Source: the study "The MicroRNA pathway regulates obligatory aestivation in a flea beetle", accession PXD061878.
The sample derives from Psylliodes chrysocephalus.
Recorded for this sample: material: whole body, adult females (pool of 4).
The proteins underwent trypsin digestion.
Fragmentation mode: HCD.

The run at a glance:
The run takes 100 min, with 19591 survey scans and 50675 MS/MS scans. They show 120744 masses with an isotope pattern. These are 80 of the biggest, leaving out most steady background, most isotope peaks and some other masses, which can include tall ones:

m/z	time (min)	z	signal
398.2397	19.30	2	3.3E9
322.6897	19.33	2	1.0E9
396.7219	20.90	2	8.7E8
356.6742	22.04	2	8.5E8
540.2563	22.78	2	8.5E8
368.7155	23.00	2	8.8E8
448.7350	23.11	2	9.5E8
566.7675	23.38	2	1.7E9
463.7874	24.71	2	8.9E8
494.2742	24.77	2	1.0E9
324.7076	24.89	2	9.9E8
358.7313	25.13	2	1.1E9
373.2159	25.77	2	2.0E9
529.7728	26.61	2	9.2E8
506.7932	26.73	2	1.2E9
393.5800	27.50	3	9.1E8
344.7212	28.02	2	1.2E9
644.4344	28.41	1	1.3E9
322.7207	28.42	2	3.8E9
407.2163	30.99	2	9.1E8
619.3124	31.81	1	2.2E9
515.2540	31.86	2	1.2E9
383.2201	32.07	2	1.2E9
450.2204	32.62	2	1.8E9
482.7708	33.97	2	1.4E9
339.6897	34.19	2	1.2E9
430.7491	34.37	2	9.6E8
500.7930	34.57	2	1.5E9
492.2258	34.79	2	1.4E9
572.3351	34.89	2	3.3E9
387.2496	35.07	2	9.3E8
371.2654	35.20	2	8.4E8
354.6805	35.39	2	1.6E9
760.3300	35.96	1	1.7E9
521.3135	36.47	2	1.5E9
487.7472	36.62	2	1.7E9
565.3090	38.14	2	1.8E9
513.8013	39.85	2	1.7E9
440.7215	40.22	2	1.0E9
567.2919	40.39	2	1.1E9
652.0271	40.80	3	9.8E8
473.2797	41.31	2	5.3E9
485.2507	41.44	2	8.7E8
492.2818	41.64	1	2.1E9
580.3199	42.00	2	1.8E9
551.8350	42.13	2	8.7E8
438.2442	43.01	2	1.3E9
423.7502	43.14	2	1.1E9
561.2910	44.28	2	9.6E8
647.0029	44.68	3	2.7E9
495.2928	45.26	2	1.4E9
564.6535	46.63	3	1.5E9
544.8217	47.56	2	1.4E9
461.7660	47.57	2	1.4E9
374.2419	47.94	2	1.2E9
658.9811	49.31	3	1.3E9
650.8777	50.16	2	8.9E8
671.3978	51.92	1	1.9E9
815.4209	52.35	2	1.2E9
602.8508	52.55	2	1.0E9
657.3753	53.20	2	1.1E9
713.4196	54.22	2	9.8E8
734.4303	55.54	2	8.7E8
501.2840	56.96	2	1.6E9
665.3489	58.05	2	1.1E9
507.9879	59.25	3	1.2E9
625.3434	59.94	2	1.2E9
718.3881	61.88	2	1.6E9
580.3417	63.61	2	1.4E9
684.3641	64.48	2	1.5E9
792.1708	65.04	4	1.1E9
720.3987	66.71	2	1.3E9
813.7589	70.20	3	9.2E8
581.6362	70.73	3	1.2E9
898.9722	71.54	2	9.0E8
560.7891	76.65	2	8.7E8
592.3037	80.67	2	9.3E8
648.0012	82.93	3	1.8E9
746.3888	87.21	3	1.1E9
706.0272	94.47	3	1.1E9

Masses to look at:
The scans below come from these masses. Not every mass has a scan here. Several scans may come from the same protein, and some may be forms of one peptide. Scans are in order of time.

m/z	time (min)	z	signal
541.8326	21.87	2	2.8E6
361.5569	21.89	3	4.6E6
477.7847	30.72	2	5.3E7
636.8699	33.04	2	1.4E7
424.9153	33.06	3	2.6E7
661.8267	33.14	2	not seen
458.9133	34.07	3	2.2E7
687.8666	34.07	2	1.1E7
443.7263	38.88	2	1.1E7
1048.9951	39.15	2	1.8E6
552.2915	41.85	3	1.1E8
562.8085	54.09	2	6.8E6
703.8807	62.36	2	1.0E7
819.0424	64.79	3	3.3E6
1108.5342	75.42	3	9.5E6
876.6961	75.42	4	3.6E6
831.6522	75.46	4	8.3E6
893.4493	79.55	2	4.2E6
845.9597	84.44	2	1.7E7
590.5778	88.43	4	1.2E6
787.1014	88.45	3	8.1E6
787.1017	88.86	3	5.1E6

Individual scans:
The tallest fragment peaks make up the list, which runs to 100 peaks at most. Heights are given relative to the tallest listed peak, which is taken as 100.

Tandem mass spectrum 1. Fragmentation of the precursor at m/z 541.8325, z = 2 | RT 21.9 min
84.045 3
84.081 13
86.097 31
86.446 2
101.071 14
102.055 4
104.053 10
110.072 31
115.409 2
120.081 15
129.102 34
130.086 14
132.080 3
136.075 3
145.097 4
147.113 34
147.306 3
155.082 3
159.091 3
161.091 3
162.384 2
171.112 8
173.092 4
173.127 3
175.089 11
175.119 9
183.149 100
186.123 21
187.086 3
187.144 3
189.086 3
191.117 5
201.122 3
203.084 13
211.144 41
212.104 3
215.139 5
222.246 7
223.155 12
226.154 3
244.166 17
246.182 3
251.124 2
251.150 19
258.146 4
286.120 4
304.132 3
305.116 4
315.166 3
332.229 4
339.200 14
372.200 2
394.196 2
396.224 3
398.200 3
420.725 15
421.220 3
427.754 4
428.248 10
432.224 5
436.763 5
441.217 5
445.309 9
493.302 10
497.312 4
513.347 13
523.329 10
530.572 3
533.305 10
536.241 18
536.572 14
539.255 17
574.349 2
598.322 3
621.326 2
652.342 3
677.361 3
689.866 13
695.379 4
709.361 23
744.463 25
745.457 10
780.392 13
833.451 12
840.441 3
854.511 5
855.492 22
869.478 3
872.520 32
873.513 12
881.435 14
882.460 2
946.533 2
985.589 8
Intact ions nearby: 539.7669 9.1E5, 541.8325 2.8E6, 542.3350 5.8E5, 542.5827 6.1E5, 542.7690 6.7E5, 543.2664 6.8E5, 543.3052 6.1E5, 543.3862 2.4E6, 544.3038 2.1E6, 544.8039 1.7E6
Peak labels: imm. E-H2O (84.045), imm. K-NH3 (84.081), imm. L/I (86.097), imm. Q (101.071), imm. E (102.055), y(1)-H2O (129.102), y(1)-NH3 (130.086), y(1) (147.113), a(2) (183.149), b(2) (211.144), y(3) (332.229), b(3) (339.200), b(4) (396.224), y(8)-H2O^2 (427.754), y(8)-NH3^2 (428.248), y(8)^2 (436.763), y(4) (445.309), y(9)^2 (493.302), y(5) (574.349), b(6)-NH3 (621.326), y(7) (744.463), y(8)-H2O (854.511), y(8)-NH3 (855.492), y(8) (872.520), y(9) (985.589)
Candidates, best first:
* PIQGLELGKK, probability 0.99

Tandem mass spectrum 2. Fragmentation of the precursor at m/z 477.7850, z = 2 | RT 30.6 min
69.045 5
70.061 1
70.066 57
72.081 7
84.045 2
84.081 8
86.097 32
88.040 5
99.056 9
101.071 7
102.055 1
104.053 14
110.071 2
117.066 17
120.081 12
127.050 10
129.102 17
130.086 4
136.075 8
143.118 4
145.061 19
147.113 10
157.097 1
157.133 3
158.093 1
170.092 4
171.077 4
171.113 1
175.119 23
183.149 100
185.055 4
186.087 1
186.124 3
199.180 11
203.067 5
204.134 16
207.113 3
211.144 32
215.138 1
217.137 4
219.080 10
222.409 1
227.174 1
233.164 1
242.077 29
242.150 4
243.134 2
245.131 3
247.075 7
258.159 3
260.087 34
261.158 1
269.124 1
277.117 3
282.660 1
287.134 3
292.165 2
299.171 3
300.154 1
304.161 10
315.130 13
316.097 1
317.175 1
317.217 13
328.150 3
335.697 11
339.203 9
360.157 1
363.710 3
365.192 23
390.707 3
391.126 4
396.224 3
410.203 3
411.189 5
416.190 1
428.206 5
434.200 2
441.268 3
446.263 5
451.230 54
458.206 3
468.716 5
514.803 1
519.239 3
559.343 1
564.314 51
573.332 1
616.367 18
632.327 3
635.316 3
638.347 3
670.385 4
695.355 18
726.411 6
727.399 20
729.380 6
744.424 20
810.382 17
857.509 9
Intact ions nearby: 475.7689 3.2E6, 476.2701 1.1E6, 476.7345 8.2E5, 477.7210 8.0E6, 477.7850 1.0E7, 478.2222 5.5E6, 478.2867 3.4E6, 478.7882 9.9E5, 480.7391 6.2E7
Relative to scan 1, this peptide measures about 128.09 Da lighter. Shared peaks include scan 1's b(2), b(3), b(4) and y(1). Moved by the same mass: that scan's y(3) to 204.134 (y(2) here), y(4) to 317.217 (y(3) here), y(5) to 446.263 (y(4) here), y(7) to 616.367 (y(6) here), y(8) to 744.424 (y(7) here).
Peak labels: imm. P (70.066), imm. E-H2O (84.045), imm. K-NH3 (84.081), imm. L/I (86.097), imm. Q (101.071), imm. E (102.055), y(1)-H2O (129.102), y(1)-NH3 (130.086), y(1) (147.113), a(2) (183.149), y(2)-H2O (186.124), y(2) (204.134), b(2) (211.144), int. IQG (299.171), int. GLE (300.154), y(3) (317.217), b(3) (339.203), y(7)-H2O^2 (363.710), b(4) (396.224), y(4) (446.263), y(5) (559.343), y(6) (616.367), b(6) (638.347), y(7)-H2O (726.411), y(7)-NH3 (727.399), y(7) (744.424), y(8) (857.509)
Candidates, best first:
* PIQGLELGK, probability 0.99

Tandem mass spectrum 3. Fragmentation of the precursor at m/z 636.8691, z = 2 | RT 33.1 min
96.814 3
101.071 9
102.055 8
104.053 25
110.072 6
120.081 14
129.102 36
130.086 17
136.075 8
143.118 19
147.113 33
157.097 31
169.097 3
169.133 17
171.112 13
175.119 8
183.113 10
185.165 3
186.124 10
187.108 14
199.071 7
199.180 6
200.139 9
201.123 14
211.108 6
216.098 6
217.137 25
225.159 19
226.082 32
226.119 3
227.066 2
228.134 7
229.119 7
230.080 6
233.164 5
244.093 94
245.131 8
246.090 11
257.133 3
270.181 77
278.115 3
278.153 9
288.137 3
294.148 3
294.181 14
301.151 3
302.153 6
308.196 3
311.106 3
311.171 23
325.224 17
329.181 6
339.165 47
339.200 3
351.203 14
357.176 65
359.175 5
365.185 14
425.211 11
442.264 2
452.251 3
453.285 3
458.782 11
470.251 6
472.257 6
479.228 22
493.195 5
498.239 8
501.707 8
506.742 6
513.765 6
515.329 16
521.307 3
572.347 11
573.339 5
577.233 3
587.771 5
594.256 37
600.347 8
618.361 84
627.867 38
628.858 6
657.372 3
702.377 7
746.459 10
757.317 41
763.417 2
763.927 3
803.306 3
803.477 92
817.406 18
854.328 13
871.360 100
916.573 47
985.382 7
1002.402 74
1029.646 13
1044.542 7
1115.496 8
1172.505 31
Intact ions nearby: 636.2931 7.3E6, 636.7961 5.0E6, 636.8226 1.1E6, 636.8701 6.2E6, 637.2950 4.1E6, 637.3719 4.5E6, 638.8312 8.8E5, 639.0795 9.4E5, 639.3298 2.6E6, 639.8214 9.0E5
Peak labels: a(1) (102.055), imm. F (120.081), y(1)-H2O (129.102), y(1)-NH3 (130.086), int. LG-CO (143.118), y(1) (147.113), int. LG (171.112), int. GK (186.124), int. NL-CO (200.139), a(2) (216.098), b(2)-H2O (226.082), b(2)-NH3 (227.066), int. NL (228.134), b(2) (244.093), y(2) (294.181), a(3) (329.181), b(3)-H2O (339.165), y(3) (351.203), b(3) (357.176), b(4)-H2O (452.251), y(9)^2 (458.782), int. PGIGF (472.257), y(10)^2 (515.329), y(5) (521.307), y(11)^2 (572.347), y(6) (618.361), p-H2O^2 (627.867), y(7) (746.459), y(8) (803.477), y(10) (1029.646)
Candidates, best first:
* ENLLGKPGIGFK, probability 0.99
Probably mixed in: VGLMNYDNSMK, 2+, precursor 636.29. Ions: b(2) (157.097), b(3) (270.181), y(2) (278.153), y(3) (365.185), y(4) (479.228), y(5) (594.256), y(6) (757.317), y(7) (871.360), y(8) (1002.402), y(10) (1172.505)

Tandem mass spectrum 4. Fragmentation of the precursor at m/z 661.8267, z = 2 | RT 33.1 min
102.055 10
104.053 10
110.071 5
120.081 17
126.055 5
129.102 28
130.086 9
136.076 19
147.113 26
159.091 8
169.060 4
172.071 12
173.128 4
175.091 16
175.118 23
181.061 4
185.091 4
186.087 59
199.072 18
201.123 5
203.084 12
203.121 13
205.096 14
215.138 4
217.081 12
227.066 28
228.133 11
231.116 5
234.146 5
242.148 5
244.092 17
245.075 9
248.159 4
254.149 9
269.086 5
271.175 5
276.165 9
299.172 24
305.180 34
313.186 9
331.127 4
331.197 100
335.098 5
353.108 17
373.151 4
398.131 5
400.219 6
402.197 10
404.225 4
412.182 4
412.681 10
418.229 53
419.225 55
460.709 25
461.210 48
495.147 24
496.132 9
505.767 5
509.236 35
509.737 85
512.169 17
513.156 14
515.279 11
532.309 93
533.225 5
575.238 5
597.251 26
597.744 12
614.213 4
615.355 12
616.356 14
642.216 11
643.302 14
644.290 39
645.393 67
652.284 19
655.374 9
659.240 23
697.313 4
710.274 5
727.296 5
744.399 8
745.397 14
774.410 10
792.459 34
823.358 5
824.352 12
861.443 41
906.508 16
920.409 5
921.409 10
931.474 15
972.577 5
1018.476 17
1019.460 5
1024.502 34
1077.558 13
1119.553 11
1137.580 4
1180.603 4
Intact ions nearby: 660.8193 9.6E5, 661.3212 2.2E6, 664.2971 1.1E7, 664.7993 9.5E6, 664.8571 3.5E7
Peak labels: a(1) (102.055), imm. F (120.081), y(1)-H2O (129.102), y(1)-NH3 (130.086), y(1) (147.113), a(2) (217.081), b(2)-H2O (227.066), b(2) (245.075), y(2) (248.159), y(3) (305.180), b(4)-H2O (398.131), y(4)-NH3 (402.197), y(4) (419.225), b(5)-H2O (512.169), b(5)-NH3 (513.156), y(5)-NH3 (515.279), y(5) (532.309), y(6) (645.393), b(6)-H2O (659.240), y(7) (792.459), y(8) (906.508), y(10) (1077.558)
Candidates, best first:
* EDGNNFILNGTK at M+1, probability 0.99

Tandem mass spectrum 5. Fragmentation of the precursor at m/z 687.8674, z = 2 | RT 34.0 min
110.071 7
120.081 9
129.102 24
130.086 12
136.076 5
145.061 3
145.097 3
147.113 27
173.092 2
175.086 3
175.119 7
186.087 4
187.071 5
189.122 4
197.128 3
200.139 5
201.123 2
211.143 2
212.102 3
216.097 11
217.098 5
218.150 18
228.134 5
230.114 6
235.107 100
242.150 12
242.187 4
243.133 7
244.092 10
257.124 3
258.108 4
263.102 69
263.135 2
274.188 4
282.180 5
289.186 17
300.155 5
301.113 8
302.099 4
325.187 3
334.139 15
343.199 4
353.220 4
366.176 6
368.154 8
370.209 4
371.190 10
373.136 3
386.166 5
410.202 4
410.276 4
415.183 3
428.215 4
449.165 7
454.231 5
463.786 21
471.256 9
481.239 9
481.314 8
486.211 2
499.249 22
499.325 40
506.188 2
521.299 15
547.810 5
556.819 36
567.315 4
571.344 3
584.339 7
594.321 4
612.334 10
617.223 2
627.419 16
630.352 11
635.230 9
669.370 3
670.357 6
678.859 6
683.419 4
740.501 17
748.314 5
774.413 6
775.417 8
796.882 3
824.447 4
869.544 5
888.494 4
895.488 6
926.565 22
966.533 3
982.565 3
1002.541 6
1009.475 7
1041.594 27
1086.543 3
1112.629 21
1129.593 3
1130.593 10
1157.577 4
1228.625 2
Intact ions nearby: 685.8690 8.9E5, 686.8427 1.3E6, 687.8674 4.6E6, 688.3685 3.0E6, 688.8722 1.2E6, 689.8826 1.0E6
Peak labels: imm. F (120.081), y(1)-H2O (129.102), y(1)-NH3 (130.086), y(1) (147.113), int. AD (187.071), y(2)-H2O (200.139), y(2)-NH3 (201.123), int. PI (211.143), y(2) (218.150), a(2) (235.107), int. LK (242.187), int. EL (243.133), int. ADG (244.092), b(2) (263.102), int. PIA (282.180), y(3) (289.186), int. GEL (300.155), int. DGE (302.099), b(3) (334.139), int. PIAA (353.220), int. ADGE (373.136), int. KPIA (410.276), int. DGEL (415.183), b(4) (449.165), y(9)^2 (463.786), y(5) (499.325), b(5) (506.188), y(10)^2 (521.299), y(11)-H2O^2 (547.810), y(11)^2 (556.819), b(6)-H2O (617.223), y(6) (627.419), y(12)^2 (630.352), b(6) (635.230), p-H2O^2 (678.859), y(7) (740.501), b(7) (748.314), y(8) (869.544), y(9) (926.565), y(10) (1041.594), b(10) (1086.543), y(11) (1112.629), a(11) (1129.593), b(11) (1157.577), b(12) (1228.625)
Candidates, best first:
* DFADGELKPIAAK, probability 0.99

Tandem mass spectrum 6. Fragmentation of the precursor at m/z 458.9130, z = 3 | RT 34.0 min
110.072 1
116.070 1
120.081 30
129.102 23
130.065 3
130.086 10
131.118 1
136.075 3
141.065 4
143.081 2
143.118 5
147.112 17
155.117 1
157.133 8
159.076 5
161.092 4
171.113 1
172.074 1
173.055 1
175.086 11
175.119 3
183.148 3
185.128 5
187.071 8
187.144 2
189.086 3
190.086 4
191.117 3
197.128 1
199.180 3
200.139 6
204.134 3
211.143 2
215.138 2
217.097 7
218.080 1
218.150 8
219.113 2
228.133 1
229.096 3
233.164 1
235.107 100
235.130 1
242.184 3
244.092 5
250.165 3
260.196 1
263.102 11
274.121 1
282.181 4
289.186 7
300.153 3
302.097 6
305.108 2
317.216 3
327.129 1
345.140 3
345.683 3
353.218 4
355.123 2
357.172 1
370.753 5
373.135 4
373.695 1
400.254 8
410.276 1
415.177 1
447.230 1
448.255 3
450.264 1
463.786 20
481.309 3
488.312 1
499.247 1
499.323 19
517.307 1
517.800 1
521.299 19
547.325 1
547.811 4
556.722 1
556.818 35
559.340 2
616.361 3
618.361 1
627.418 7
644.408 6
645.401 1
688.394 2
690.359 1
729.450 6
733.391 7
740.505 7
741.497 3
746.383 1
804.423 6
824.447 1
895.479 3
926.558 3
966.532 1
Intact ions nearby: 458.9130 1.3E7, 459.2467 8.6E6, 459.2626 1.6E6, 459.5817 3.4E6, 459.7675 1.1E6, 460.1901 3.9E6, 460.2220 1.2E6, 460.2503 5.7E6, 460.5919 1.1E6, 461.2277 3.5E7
The same neutral mass as scan 5, in a different charge state and at about the same time. Recurring here: scan 5's y(3), y(5), y(6), y(7), y(9), y(9)^2, y(10)^2 and y(11)^2.
Peak labels: imm. F (120.081), y(1)-H2O (129.102), y(1)-NH3 (130.086), int. AA (143.081), y(1) (147.112), int. IA-CO (157.133), int. AD-CO (159.076), int. DG (173.055), int. PI-CO (183.148), int. IA (185.128), int. AD (187.071), int. FA-CO (191.117), y(2)-H2O (200.139), int. PI (211.143), y(2) (218.150), int. FA (219.113), a(2) (235.107), int. LK (242.184), int. ADG (244.092), y(5)^2 (250.165), b(2) (263.102), int. PIA (282.181), y(3) (289.186), int. GEL (300.153), int. DGE (302.097), int. PIAA (353.218), y(7)^2 (370.753), int. ADGE (373.135), int. KPIA (410.276), y(9)^2 (463.786), y(5) (499.323), y(10)^2 (521.299), y(11)-H2O^2 (547.811), y(11)^2 (556.818), y(6) (627.418), y(7) (740.505), y(9) (926.558)
Candidates, best first:
* DFADGELKPIAAK, probability 0.99

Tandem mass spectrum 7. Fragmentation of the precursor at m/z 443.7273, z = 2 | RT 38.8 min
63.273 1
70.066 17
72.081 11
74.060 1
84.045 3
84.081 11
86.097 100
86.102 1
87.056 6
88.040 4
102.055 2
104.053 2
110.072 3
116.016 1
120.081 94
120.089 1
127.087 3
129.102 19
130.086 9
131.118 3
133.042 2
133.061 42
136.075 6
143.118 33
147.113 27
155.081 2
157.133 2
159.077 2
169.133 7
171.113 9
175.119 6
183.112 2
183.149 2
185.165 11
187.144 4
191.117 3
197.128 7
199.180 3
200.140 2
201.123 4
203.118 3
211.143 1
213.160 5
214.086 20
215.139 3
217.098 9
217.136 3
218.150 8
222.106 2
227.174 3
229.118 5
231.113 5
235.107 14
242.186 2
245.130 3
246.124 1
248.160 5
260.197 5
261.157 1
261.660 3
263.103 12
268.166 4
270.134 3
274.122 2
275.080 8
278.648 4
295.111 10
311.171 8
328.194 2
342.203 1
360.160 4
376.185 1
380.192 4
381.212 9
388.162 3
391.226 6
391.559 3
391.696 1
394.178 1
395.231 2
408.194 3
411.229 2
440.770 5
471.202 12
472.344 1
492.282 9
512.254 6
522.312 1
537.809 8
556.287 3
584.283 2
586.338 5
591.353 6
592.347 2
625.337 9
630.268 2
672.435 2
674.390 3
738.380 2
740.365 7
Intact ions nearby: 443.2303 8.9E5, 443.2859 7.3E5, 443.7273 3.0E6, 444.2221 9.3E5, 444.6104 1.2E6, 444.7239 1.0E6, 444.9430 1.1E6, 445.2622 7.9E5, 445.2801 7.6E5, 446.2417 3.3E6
Peak labels: imm. P (70.066), imm. V (72.081), imm. T (74.060), imm. K-NH3 (84.081), imm. M (104.053), imm. F (120.081), y(1)-H2O (129.102), y(1)-NH3 (130.086), y(1) (147.113), b(2)-CH4SO (231.113), y(2) (248.160), b(2) (295.111), b(3) (394.178), y(3) (395.231), p-CH4SO^2 (411.229), y(4) (492.282), y(5) (591.353), y(6)-CH4SO (674.390), y(6) (738.380)
Candidates, best first:
* FM[Oxidation]VPFTK at M+1, probability 0.75
* something unlisted, probability 0.25

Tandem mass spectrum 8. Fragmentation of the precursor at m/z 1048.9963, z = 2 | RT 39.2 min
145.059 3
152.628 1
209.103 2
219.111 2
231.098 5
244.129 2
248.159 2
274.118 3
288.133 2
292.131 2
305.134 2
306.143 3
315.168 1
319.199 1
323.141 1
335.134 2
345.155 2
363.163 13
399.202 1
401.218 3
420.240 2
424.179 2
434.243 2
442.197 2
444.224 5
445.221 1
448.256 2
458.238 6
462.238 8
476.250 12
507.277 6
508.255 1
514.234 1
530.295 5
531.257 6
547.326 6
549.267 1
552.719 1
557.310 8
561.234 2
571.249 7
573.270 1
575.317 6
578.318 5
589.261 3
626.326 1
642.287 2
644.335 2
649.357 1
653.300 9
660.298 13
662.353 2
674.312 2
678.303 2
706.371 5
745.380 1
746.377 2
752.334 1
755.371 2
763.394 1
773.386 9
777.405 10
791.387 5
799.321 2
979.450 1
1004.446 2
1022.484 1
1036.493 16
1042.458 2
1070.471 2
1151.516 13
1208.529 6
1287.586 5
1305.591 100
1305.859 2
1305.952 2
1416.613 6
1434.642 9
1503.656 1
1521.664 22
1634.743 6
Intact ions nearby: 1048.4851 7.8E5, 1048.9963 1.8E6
Peak labels: int. GS (145.059), int. FA (219.111), b(3) (244.129), int. GSF-H2O (274.118), int. SFA-H2O (288.133), int. GSF (292.131), int. SFA (306.143), y(3) (319.199), int. GSFA (363.163), y(4) (420.240), a(5) (434.243), b(5)-H2O (444.224), b(5) (462.238), y(5) (507.277), a(6) (547.326), b(6)-H2O (557.310), b(6) (575.317), y(6) (578.318), b(7)-H2O (644.335), y(7) (649.357), y(15)^2 (653.300), b(7) (662.353), y(8) (706.371), y(17)-H2O^2 (752.334), a(8) (763.394), b(8)-H2O (773.386), y(9) (777.405), b(8) (791.387), y(11) (979.450), y(12) (1036.493), y(13) (1151.516), y(14) (1208.529), y(15)-H2O (1287.586), y(15) (1305.591), y(16)-H2O (1416.613), y(16) (1434.642), y(17)-H2O (1503.656), y(17) (1521.664), y(18) (1634.743)
Candidates, best first:
* VGSFALSEPGN[Deamidated]GSDAGAASTTAK at M+1, probability 0.90

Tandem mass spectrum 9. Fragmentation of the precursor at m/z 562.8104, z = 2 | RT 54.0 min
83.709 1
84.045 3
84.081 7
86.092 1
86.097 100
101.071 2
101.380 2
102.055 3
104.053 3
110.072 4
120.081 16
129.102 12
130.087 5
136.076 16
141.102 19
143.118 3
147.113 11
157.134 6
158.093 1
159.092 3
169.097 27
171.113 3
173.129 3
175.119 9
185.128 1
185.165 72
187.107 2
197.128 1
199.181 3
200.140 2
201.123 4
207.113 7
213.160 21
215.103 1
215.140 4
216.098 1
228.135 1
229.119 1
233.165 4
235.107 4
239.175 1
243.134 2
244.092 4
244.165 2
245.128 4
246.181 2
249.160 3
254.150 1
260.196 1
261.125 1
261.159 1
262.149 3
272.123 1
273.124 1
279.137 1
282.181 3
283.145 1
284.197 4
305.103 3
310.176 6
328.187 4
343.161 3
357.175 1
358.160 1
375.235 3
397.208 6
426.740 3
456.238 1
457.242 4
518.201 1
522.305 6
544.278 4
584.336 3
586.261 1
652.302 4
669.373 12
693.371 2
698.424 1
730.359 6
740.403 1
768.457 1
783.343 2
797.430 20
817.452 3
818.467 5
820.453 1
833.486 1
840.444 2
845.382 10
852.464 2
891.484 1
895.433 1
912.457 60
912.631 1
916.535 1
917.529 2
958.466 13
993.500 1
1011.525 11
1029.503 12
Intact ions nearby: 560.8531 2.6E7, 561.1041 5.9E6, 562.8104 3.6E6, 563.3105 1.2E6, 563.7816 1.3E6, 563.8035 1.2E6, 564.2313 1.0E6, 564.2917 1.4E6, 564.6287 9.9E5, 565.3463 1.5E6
Peak labels: imm. L/I (86.097), imm. F (120.081), y(1)-NH3 (158.093), int. LS-CO (173.129), y(1) (175.119), a(2) (185.165), int. VD-CO (187.107), int. LS (201.123), b(2) (213.160), int. VD (215.103), int. FL-CO (233.165), int. DGA (244.092), int. FL (261.159), y(2) (262.149), int. VDG (272.123), b(3)-H2O (310.176), b(3) (328.187), int. VDGA (343.161), y(3) (375.235), y(4) (522.305), y(5) (669.373), y(6) (740.403), y(7) (797.430), y(8)-NH3 (895.433), y(8) (912.457), y(9) (1011.525)
Candidates, best first:
* IVDGAFFLSR, probability 0.99

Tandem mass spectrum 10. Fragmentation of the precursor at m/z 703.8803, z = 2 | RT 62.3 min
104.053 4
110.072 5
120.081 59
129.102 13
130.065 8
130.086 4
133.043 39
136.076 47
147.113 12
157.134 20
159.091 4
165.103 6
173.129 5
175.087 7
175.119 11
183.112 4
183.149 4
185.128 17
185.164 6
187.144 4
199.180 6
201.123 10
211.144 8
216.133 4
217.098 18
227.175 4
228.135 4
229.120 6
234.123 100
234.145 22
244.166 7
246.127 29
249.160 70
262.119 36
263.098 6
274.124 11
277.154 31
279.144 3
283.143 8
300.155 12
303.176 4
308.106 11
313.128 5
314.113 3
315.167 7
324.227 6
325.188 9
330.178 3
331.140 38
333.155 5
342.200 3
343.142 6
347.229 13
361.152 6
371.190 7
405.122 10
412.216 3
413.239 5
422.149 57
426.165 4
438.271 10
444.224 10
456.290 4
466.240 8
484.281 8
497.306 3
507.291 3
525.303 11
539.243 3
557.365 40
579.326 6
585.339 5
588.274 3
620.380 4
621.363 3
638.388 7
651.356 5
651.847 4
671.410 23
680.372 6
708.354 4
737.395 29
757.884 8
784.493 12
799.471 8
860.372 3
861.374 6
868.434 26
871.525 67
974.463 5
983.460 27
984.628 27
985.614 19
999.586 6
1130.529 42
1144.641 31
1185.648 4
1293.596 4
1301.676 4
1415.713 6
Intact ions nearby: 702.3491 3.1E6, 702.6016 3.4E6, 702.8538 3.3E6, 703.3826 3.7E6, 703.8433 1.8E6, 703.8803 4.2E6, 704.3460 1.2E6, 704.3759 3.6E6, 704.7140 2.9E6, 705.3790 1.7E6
Peak labels: imm. F (120.081), y(1)-H2O (129.102), y(1)-NH3 (130.086), imm. C(cam) (133.043), y(1) (147.113), y(2)-H2O (216.133), a(2) (234.123), y(2) (234.145), b(2) (262.119), int. SIN (315.167), int. PLI (324.227), int. INP (325.188), int. C[Carbamidomethyl]IS-H2O (343.142), y(3) (347.229), int. C[Carbamidomethyl]IS (361.152), b(3)-NH3 (405.122), int. SINP (412.216), b(3) (422.149), int. INPL (438.271), y(5) (557.365), y(6) (671.410), y(7) (784.493), y(8) (871.525), y(10) (1144.641)
Candidates, best first:
* NFC[Carbamidomethyl]ISINPLISK at M+1, probability 0.99

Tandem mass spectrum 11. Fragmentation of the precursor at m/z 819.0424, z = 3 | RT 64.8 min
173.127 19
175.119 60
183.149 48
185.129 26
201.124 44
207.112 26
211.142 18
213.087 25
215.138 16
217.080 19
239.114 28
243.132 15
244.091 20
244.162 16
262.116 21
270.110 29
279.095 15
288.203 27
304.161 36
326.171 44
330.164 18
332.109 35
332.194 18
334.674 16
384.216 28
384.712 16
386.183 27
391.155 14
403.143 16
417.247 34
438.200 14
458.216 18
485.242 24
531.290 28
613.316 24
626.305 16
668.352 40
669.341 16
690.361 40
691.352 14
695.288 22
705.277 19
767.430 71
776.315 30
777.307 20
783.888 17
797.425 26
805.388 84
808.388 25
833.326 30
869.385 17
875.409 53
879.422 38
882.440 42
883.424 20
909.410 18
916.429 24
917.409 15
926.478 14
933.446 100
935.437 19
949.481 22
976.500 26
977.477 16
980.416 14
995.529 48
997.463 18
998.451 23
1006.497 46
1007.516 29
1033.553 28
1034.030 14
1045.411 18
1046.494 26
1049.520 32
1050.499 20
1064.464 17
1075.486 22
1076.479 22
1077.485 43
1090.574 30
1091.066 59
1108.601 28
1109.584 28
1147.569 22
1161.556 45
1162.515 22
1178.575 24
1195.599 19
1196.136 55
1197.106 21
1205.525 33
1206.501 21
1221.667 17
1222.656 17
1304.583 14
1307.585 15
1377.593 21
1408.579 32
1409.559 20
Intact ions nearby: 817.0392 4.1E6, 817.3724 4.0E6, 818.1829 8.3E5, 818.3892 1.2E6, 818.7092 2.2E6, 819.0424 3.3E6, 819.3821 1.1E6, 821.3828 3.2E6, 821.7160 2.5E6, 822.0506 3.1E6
Peak labels: y(1) (175.119), b(2) (239.114), b(4)^2 (243.132), y(2) (304.161), int. SED (332.109), b(3) (386.183), int. ASED (403.143), y(3) (417.247), b(7)^2 (438.200), y(7)-H2O^2 (458.216), b(5) (613.316), y(5) (690.361), y(6) (805.388), b(7) (875.409), y(7)-NH3 (916.429), y(7) (933.446), b(9) (1077.485), y(9) (1161.556), b(12) (1408.579)
Candidates, best first:
* THFVQFDMASEDIQDC[Carbamidomethyl]LLER at M+1, probability 0.99

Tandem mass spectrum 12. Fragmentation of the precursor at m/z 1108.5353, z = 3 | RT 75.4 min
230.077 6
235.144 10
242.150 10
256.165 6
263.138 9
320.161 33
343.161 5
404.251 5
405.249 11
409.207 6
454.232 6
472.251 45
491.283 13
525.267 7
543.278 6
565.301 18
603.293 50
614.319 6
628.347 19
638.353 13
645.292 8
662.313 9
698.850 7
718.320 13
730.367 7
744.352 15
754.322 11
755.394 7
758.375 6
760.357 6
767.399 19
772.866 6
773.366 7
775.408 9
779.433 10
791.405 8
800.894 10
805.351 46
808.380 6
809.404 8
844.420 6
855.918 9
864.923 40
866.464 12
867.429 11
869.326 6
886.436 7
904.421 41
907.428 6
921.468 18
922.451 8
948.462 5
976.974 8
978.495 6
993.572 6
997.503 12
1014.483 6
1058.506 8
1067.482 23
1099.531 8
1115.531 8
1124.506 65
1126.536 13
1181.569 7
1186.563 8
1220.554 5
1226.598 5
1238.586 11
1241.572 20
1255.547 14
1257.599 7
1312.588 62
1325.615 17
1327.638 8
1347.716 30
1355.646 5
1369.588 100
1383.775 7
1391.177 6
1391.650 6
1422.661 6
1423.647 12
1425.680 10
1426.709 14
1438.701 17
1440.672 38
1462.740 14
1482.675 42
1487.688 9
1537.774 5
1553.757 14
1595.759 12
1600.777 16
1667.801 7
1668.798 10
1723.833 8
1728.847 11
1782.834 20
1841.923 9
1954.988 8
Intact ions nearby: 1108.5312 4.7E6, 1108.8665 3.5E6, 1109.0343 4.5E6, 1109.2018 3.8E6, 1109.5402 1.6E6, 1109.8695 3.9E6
Peak labels: int. YV-CO (235.144), int. IQ (242.150), b(3) (256.165), int. YV (263.138), int. ATF (320.161), b(5)-H2O (454.232), y(4) (472.251), b(6)-H2O (525.267), b(6) (543.278), y(5) (603.293), b(7) (614.319), y(6) (718.320), b(14)^2 (744.352), b(15)^2 (800.894), y(7) (805.351), b(9)-H2O (844.420), b(16)-H2O^2 (855.918), b(16)^2 (864.923), y(8) (904.421), b(17)^2 (921.468), b(19)-H2O^2 (997.503), y(9) (1067.482), y(10) (1124.506), y(11) (1255.547), y(24)^2 (1355.646), y(13) (1369.588), y(25)^2 (1391.177), y(14) (1482.675), b(14) (1487.688), y(15) (1595.759), b(15) (1600.777), y(16) (1723.833), b(16) (1728.847), b(17) (1841.923)
Candidates, best first:
* LAASEAATFLSHQC[Carbamidomethyl]IQILGGMGYVSDMPAER, probability 0.99

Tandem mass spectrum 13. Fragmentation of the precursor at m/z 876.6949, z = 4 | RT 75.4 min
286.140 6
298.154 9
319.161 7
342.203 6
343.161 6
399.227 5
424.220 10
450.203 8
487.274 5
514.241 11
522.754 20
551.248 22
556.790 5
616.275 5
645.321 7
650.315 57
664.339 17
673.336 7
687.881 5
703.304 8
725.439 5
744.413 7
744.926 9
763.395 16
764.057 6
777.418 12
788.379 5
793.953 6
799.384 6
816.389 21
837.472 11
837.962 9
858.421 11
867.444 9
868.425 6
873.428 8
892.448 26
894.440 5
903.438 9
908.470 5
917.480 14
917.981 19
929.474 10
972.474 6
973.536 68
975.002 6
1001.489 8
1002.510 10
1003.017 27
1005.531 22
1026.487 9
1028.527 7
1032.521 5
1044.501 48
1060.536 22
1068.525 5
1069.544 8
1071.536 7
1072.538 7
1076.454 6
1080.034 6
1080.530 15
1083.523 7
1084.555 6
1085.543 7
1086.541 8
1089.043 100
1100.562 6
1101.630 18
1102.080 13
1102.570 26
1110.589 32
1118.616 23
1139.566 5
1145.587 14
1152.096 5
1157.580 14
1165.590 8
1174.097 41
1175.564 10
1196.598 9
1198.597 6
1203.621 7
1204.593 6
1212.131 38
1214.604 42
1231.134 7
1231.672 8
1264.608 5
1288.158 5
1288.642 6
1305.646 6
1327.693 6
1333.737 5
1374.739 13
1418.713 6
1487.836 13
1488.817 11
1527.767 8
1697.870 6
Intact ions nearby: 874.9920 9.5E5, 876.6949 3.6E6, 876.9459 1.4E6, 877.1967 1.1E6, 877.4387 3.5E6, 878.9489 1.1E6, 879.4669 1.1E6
Peak labels: int. DIG (286.140), b(2)-NH3 (298.154), int. ILD (342.203), int. GIGD (343.161), int. LDIG (399.227), y(3) (424.220), y(8)^2 (487.274), b(9)-NH3^2 (514.241), b(9)^2 (522.754), b(5) (616.275), y(5) (650.315), b(12)^2 (664.339), y(11)^2 (687.881), b(6) (703.304), y(12)^2 (744.413), y(6) (763.395), y(20)^3 (764.057), y(13)^2 (793.953), b(7) (816.389), y(14)^2 (837.472), y(15)-H2O^2 (908.470), y(15)^2 (917.480), y(15)^2 isotope (917.981), b(8) (929.474), y(8) (973.536), y(17)^2 (1003.017), b(9)-H2O (1026.487), b(9) (1044.501), y(18)^2 (1060.536), y(19)-H2O^2 (1080.034), y(19)-NH3^2 (1080.530), y(19)^2 (1089.043), y(9) (1101.630), b(10)-H2O (1139.566), y(20)^2 (1145.587), b(10) (1157.580), y(21)-NH3^2 (1165.590), y(21)^2 (1174.097), b(11)-H2O (1196.598), b(11) (1214.604), y(23)^2 (1288.158), b(24)-H2O^2 (1305.646), b(12) (1327.693), y(11) (1374.739), b(26)-H2O^2 (1418.713), y(12) (1487.836)
Candidates, best first:
* WKDGESILDIGIGDGNC[Carbamidomethyl]SVLC[Carbamidomethyl]LKPILPENYK, probability 0.99

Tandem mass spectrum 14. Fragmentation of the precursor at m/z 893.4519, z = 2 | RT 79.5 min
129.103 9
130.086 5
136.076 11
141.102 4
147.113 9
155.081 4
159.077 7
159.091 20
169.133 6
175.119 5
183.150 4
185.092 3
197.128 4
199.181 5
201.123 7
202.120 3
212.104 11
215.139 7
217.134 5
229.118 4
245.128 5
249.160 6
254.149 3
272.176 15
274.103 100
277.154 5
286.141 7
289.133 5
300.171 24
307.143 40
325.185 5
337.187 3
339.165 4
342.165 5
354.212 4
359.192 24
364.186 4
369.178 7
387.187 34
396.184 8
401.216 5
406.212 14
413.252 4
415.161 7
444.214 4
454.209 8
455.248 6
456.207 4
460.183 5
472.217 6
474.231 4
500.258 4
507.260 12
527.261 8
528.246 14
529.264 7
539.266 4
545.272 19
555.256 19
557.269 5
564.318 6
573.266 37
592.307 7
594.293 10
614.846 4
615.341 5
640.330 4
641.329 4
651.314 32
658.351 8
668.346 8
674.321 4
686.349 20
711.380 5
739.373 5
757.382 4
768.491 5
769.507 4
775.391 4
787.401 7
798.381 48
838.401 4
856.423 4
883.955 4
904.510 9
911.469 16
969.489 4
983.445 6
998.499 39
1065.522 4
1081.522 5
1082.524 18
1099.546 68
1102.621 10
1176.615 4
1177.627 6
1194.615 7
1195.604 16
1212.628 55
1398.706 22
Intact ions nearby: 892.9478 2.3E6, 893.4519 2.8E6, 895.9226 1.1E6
Peak labels: none made
Candidates, best first: unknown

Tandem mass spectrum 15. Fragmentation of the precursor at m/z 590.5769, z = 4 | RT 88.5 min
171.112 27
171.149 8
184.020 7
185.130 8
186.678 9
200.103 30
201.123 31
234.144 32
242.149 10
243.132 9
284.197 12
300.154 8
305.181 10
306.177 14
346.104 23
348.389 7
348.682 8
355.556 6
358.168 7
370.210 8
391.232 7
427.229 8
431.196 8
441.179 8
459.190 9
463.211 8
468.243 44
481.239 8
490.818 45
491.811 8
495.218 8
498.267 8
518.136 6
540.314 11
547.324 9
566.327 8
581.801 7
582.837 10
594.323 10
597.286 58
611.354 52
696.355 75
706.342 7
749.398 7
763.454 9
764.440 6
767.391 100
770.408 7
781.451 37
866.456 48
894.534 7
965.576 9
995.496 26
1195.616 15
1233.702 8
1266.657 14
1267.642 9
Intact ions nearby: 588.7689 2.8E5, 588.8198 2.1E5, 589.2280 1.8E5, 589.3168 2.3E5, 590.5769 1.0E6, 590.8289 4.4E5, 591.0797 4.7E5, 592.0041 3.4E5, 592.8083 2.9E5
Peak labels: b(2) (171.112), int. IA (185.130), int. QA (200.103), int. SL (201.123), y(2) (234.144), int. GIA (242.149), int. LE (243.132), b(3) (284.197), int. EVA (300.154), y(3) (305.181), y(6)^2 (348.682), int. AQAS (358.168), int. IAGQ (370.210), y(4) (468.243), b(6) (540.314), b(7)-NH3 (594.323), y(5) (597.286), b(7) (611.354), y(6) (696.355), b(9)-H2O (763.454), y(7) (767.391), b(9) (781.451), y(8) (866.456), b(10) (894.534), b(11) (965.576), y(9) (995.496), y(11) (1195.616), b(14)-H2O (1233.702), y(12) (1266.657)
Candidates, best first:
* IGIAGQALGIAQASLEVAVEYASK, probability 0.99

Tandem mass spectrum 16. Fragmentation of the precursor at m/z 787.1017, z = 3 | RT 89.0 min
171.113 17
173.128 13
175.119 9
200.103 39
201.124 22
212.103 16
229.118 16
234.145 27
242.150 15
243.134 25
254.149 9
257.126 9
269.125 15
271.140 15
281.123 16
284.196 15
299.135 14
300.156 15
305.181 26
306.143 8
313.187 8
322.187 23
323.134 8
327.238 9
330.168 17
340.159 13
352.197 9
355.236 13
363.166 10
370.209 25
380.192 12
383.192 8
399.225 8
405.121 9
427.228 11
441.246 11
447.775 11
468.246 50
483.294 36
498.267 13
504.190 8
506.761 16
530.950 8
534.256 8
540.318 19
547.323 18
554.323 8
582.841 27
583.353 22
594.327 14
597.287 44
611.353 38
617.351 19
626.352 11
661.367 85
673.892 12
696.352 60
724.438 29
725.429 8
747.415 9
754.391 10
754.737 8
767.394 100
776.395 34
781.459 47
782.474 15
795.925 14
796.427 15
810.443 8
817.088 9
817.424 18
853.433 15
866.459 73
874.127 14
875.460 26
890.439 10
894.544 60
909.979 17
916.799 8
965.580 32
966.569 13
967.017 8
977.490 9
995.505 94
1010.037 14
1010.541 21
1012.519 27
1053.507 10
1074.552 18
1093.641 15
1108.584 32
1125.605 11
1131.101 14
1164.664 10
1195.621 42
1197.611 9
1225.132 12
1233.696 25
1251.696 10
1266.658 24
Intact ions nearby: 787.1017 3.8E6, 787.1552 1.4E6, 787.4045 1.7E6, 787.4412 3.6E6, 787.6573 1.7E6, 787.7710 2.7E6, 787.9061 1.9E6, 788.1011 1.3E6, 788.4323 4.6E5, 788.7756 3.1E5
The same neutral mass as scan 15, in a different charge state. The peaks in common include that scan's y(4), y(5), y(6), y(7), y(8), y(9), y(11) and y(12).
Peak labels: b(2) (171.113), int. SL-CO (173.128), int. QA (200.103), int. SL (201.124), int. EV (229.118), y(2) (234.145), int. GIA (242.150), int. LE (243.134), int. AGQ (257.126), int. AQA (271.140), b(3) (284.196), int. EVA (300.156), y(3) (305.181), int. QAL (313.187), a(4) (327.238), int. SLE (330.168), b(4) (355.236), int. IAGQ (370.209), int. EVAV (399.225), y(4) (468.246), b(6) (540.318), a(7) (583.353), b(7)-NH3 (594.327), y(5) (597.287), b(7) (611.353), y(6) (696.352), b(8) (724.438), y(7) (767.394), b(9) (781.459), y(8) (866.459), b(10) (894.544), b(11) (965.580), y(9)-H2O (977.490), y(9) (995.505), b(12) (1093.641), y(10) (1108.584), b(13) (1164.664), y(11) (1195.621), b(14)-H2O (1233.696), b(14) (1251.696), y(12) (1266.658)
Candidates, best first:
* IGIAGQALGIAQASLEVAVEYASK, probability 0.99

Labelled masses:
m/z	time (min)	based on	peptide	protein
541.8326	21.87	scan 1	PIQGLELGKK	Short-chain specific acyl-CoA dehydrogenase, mitochondrial (A0A9P0GGQ0)
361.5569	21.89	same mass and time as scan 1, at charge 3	PIQGLELGKK	Short-chain specific acyl-CoA dehydrogenase, mitochondrial (A0A9P0GGQ0)
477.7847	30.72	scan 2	PIQGLELGK	Short-chain specific acyl-CoA dehydrogenase, mitochondrial (A0A9P0GGQ0)
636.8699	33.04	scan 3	ENLLGKPGIGFK	Short-chain specific acyl-CoA dehydrogenase, mitochondrial (A0A9P0GGQ0)
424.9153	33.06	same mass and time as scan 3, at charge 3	ENLLGKPGIGFK	Short-chain specific acyl-CoA dehydrogenase, mitochondrial (A0A9P0GGQ0)
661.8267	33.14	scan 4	EDGNNFILNGTK at M+1	Short-chain specific acyl-CoA dehydrogenase, mitochondrial (A0A9P0GGQ0)
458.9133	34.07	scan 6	DFADGELKPIAAK	Short-chain specific acyl-CoA dehydrogenase, mitochondrial (A0A9P0GGQ0)
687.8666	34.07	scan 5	DFADGELKPIAAK	Short-chain specific acyl-CoA dehydrogenase, mitochondrial (A0A9P0GGQ0)
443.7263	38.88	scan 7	FM[Oxidation]VPFTK at M+1 (uncertain)	Short-chain specific acyl-CoA dehydrogenase, mitochondrial (A0A9P0GGQ0), if the peptide is right
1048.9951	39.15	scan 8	VGSFALSEPGN[Deamidated]GSDAGAASTTAK at M+1	Short-chain specific acyl-CoA dehydrogenase, mitochondrial (A0A9P0GGQ0)
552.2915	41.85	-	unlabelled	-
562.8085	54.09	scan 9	IVDGAFFLSR	MIT domain-containing protein (A0A9P0G6K8)
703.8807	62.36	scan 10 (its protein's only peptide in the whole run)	NFC[Carbamidomethyl]ISINPLISK at M+1	Juvenile hormone acid methyltransferase (A0A9P0GG64) (rests on one peptide)
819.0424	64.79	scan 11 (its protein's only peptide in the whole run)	THFVQFDMASEDIQDC[Carbamidomethyl]LLER at M+1	Juvenile hormone acid methyltransferase (A0A9P0GG64) (rests on one peptide)
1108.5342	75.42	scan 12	LAASEAATFLSHQC[Carbamidomethyl]IQILGGMGYVSDMPAER	Short-chain specific acyl-CoA dehydrogenase, mitochondrial (A0A9P0GGQ0)
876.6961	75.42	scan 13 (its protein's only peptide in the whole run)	WKDGESILDIGIGDGNC[Carbamidomethyl]SVLC[Carbamidomethyl]LKPILPENYK	Juvenile hormone acid methyltransferase (A0A9P0GG64) (rests on one peptide)
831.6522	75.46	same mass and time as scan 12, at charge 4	LAASEAATFLSHQC[Carbamidomethyl]IQILGGMGYVSDMPAER	Short-chain specific acyl-CoA dehydrogenase, mitochondrial (A0A9P0GGQ0)
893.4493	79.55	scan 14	unlabelled	-
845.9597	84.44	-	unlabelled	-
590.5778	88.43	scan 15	IGIAGQALGIAQASLEVAVEYASK	Short-chain specific acyl-CoA dehydrogenase, mitochondrial (A0A9P0GGQ0)
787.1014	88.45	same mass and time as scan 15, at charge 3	IGIAGQALGIAQASLEVAVEYASK	Short-chain specific acyl-CoA dehydrogenase, mitochondrial (A0A9P0GGQ0)
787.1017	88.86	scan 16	IGIAGQALGIAQASLEVAVEYASK	Short-chain specific acyl-CoA dehydrogenase, mitochondrial (A0A9P0GGQ0)

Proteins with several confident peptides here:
- Scans 1, 2, 3, 4, 5, 6, 8, 12, 15 and 16: 8 peptides of Short-chain specific acyl-CoA dehydrogenase, mitochondrial (PSYICH_LOCUS10428, A0A9P0GGQ0). These scans cover residues 39-51, 141-175, 210-219, 243-254, 265-288 and 342-372 of its 404 residues. Scan 7 may belong here too.
- Scans 10, 11 and 13: 3 peptides of Juvenile hormone acid methyltransferase (PSYICH_LOCUS10097, A0A9P0GG64). These scans cover residues 33-63, 87-106 and 215-226 of its 277 residues.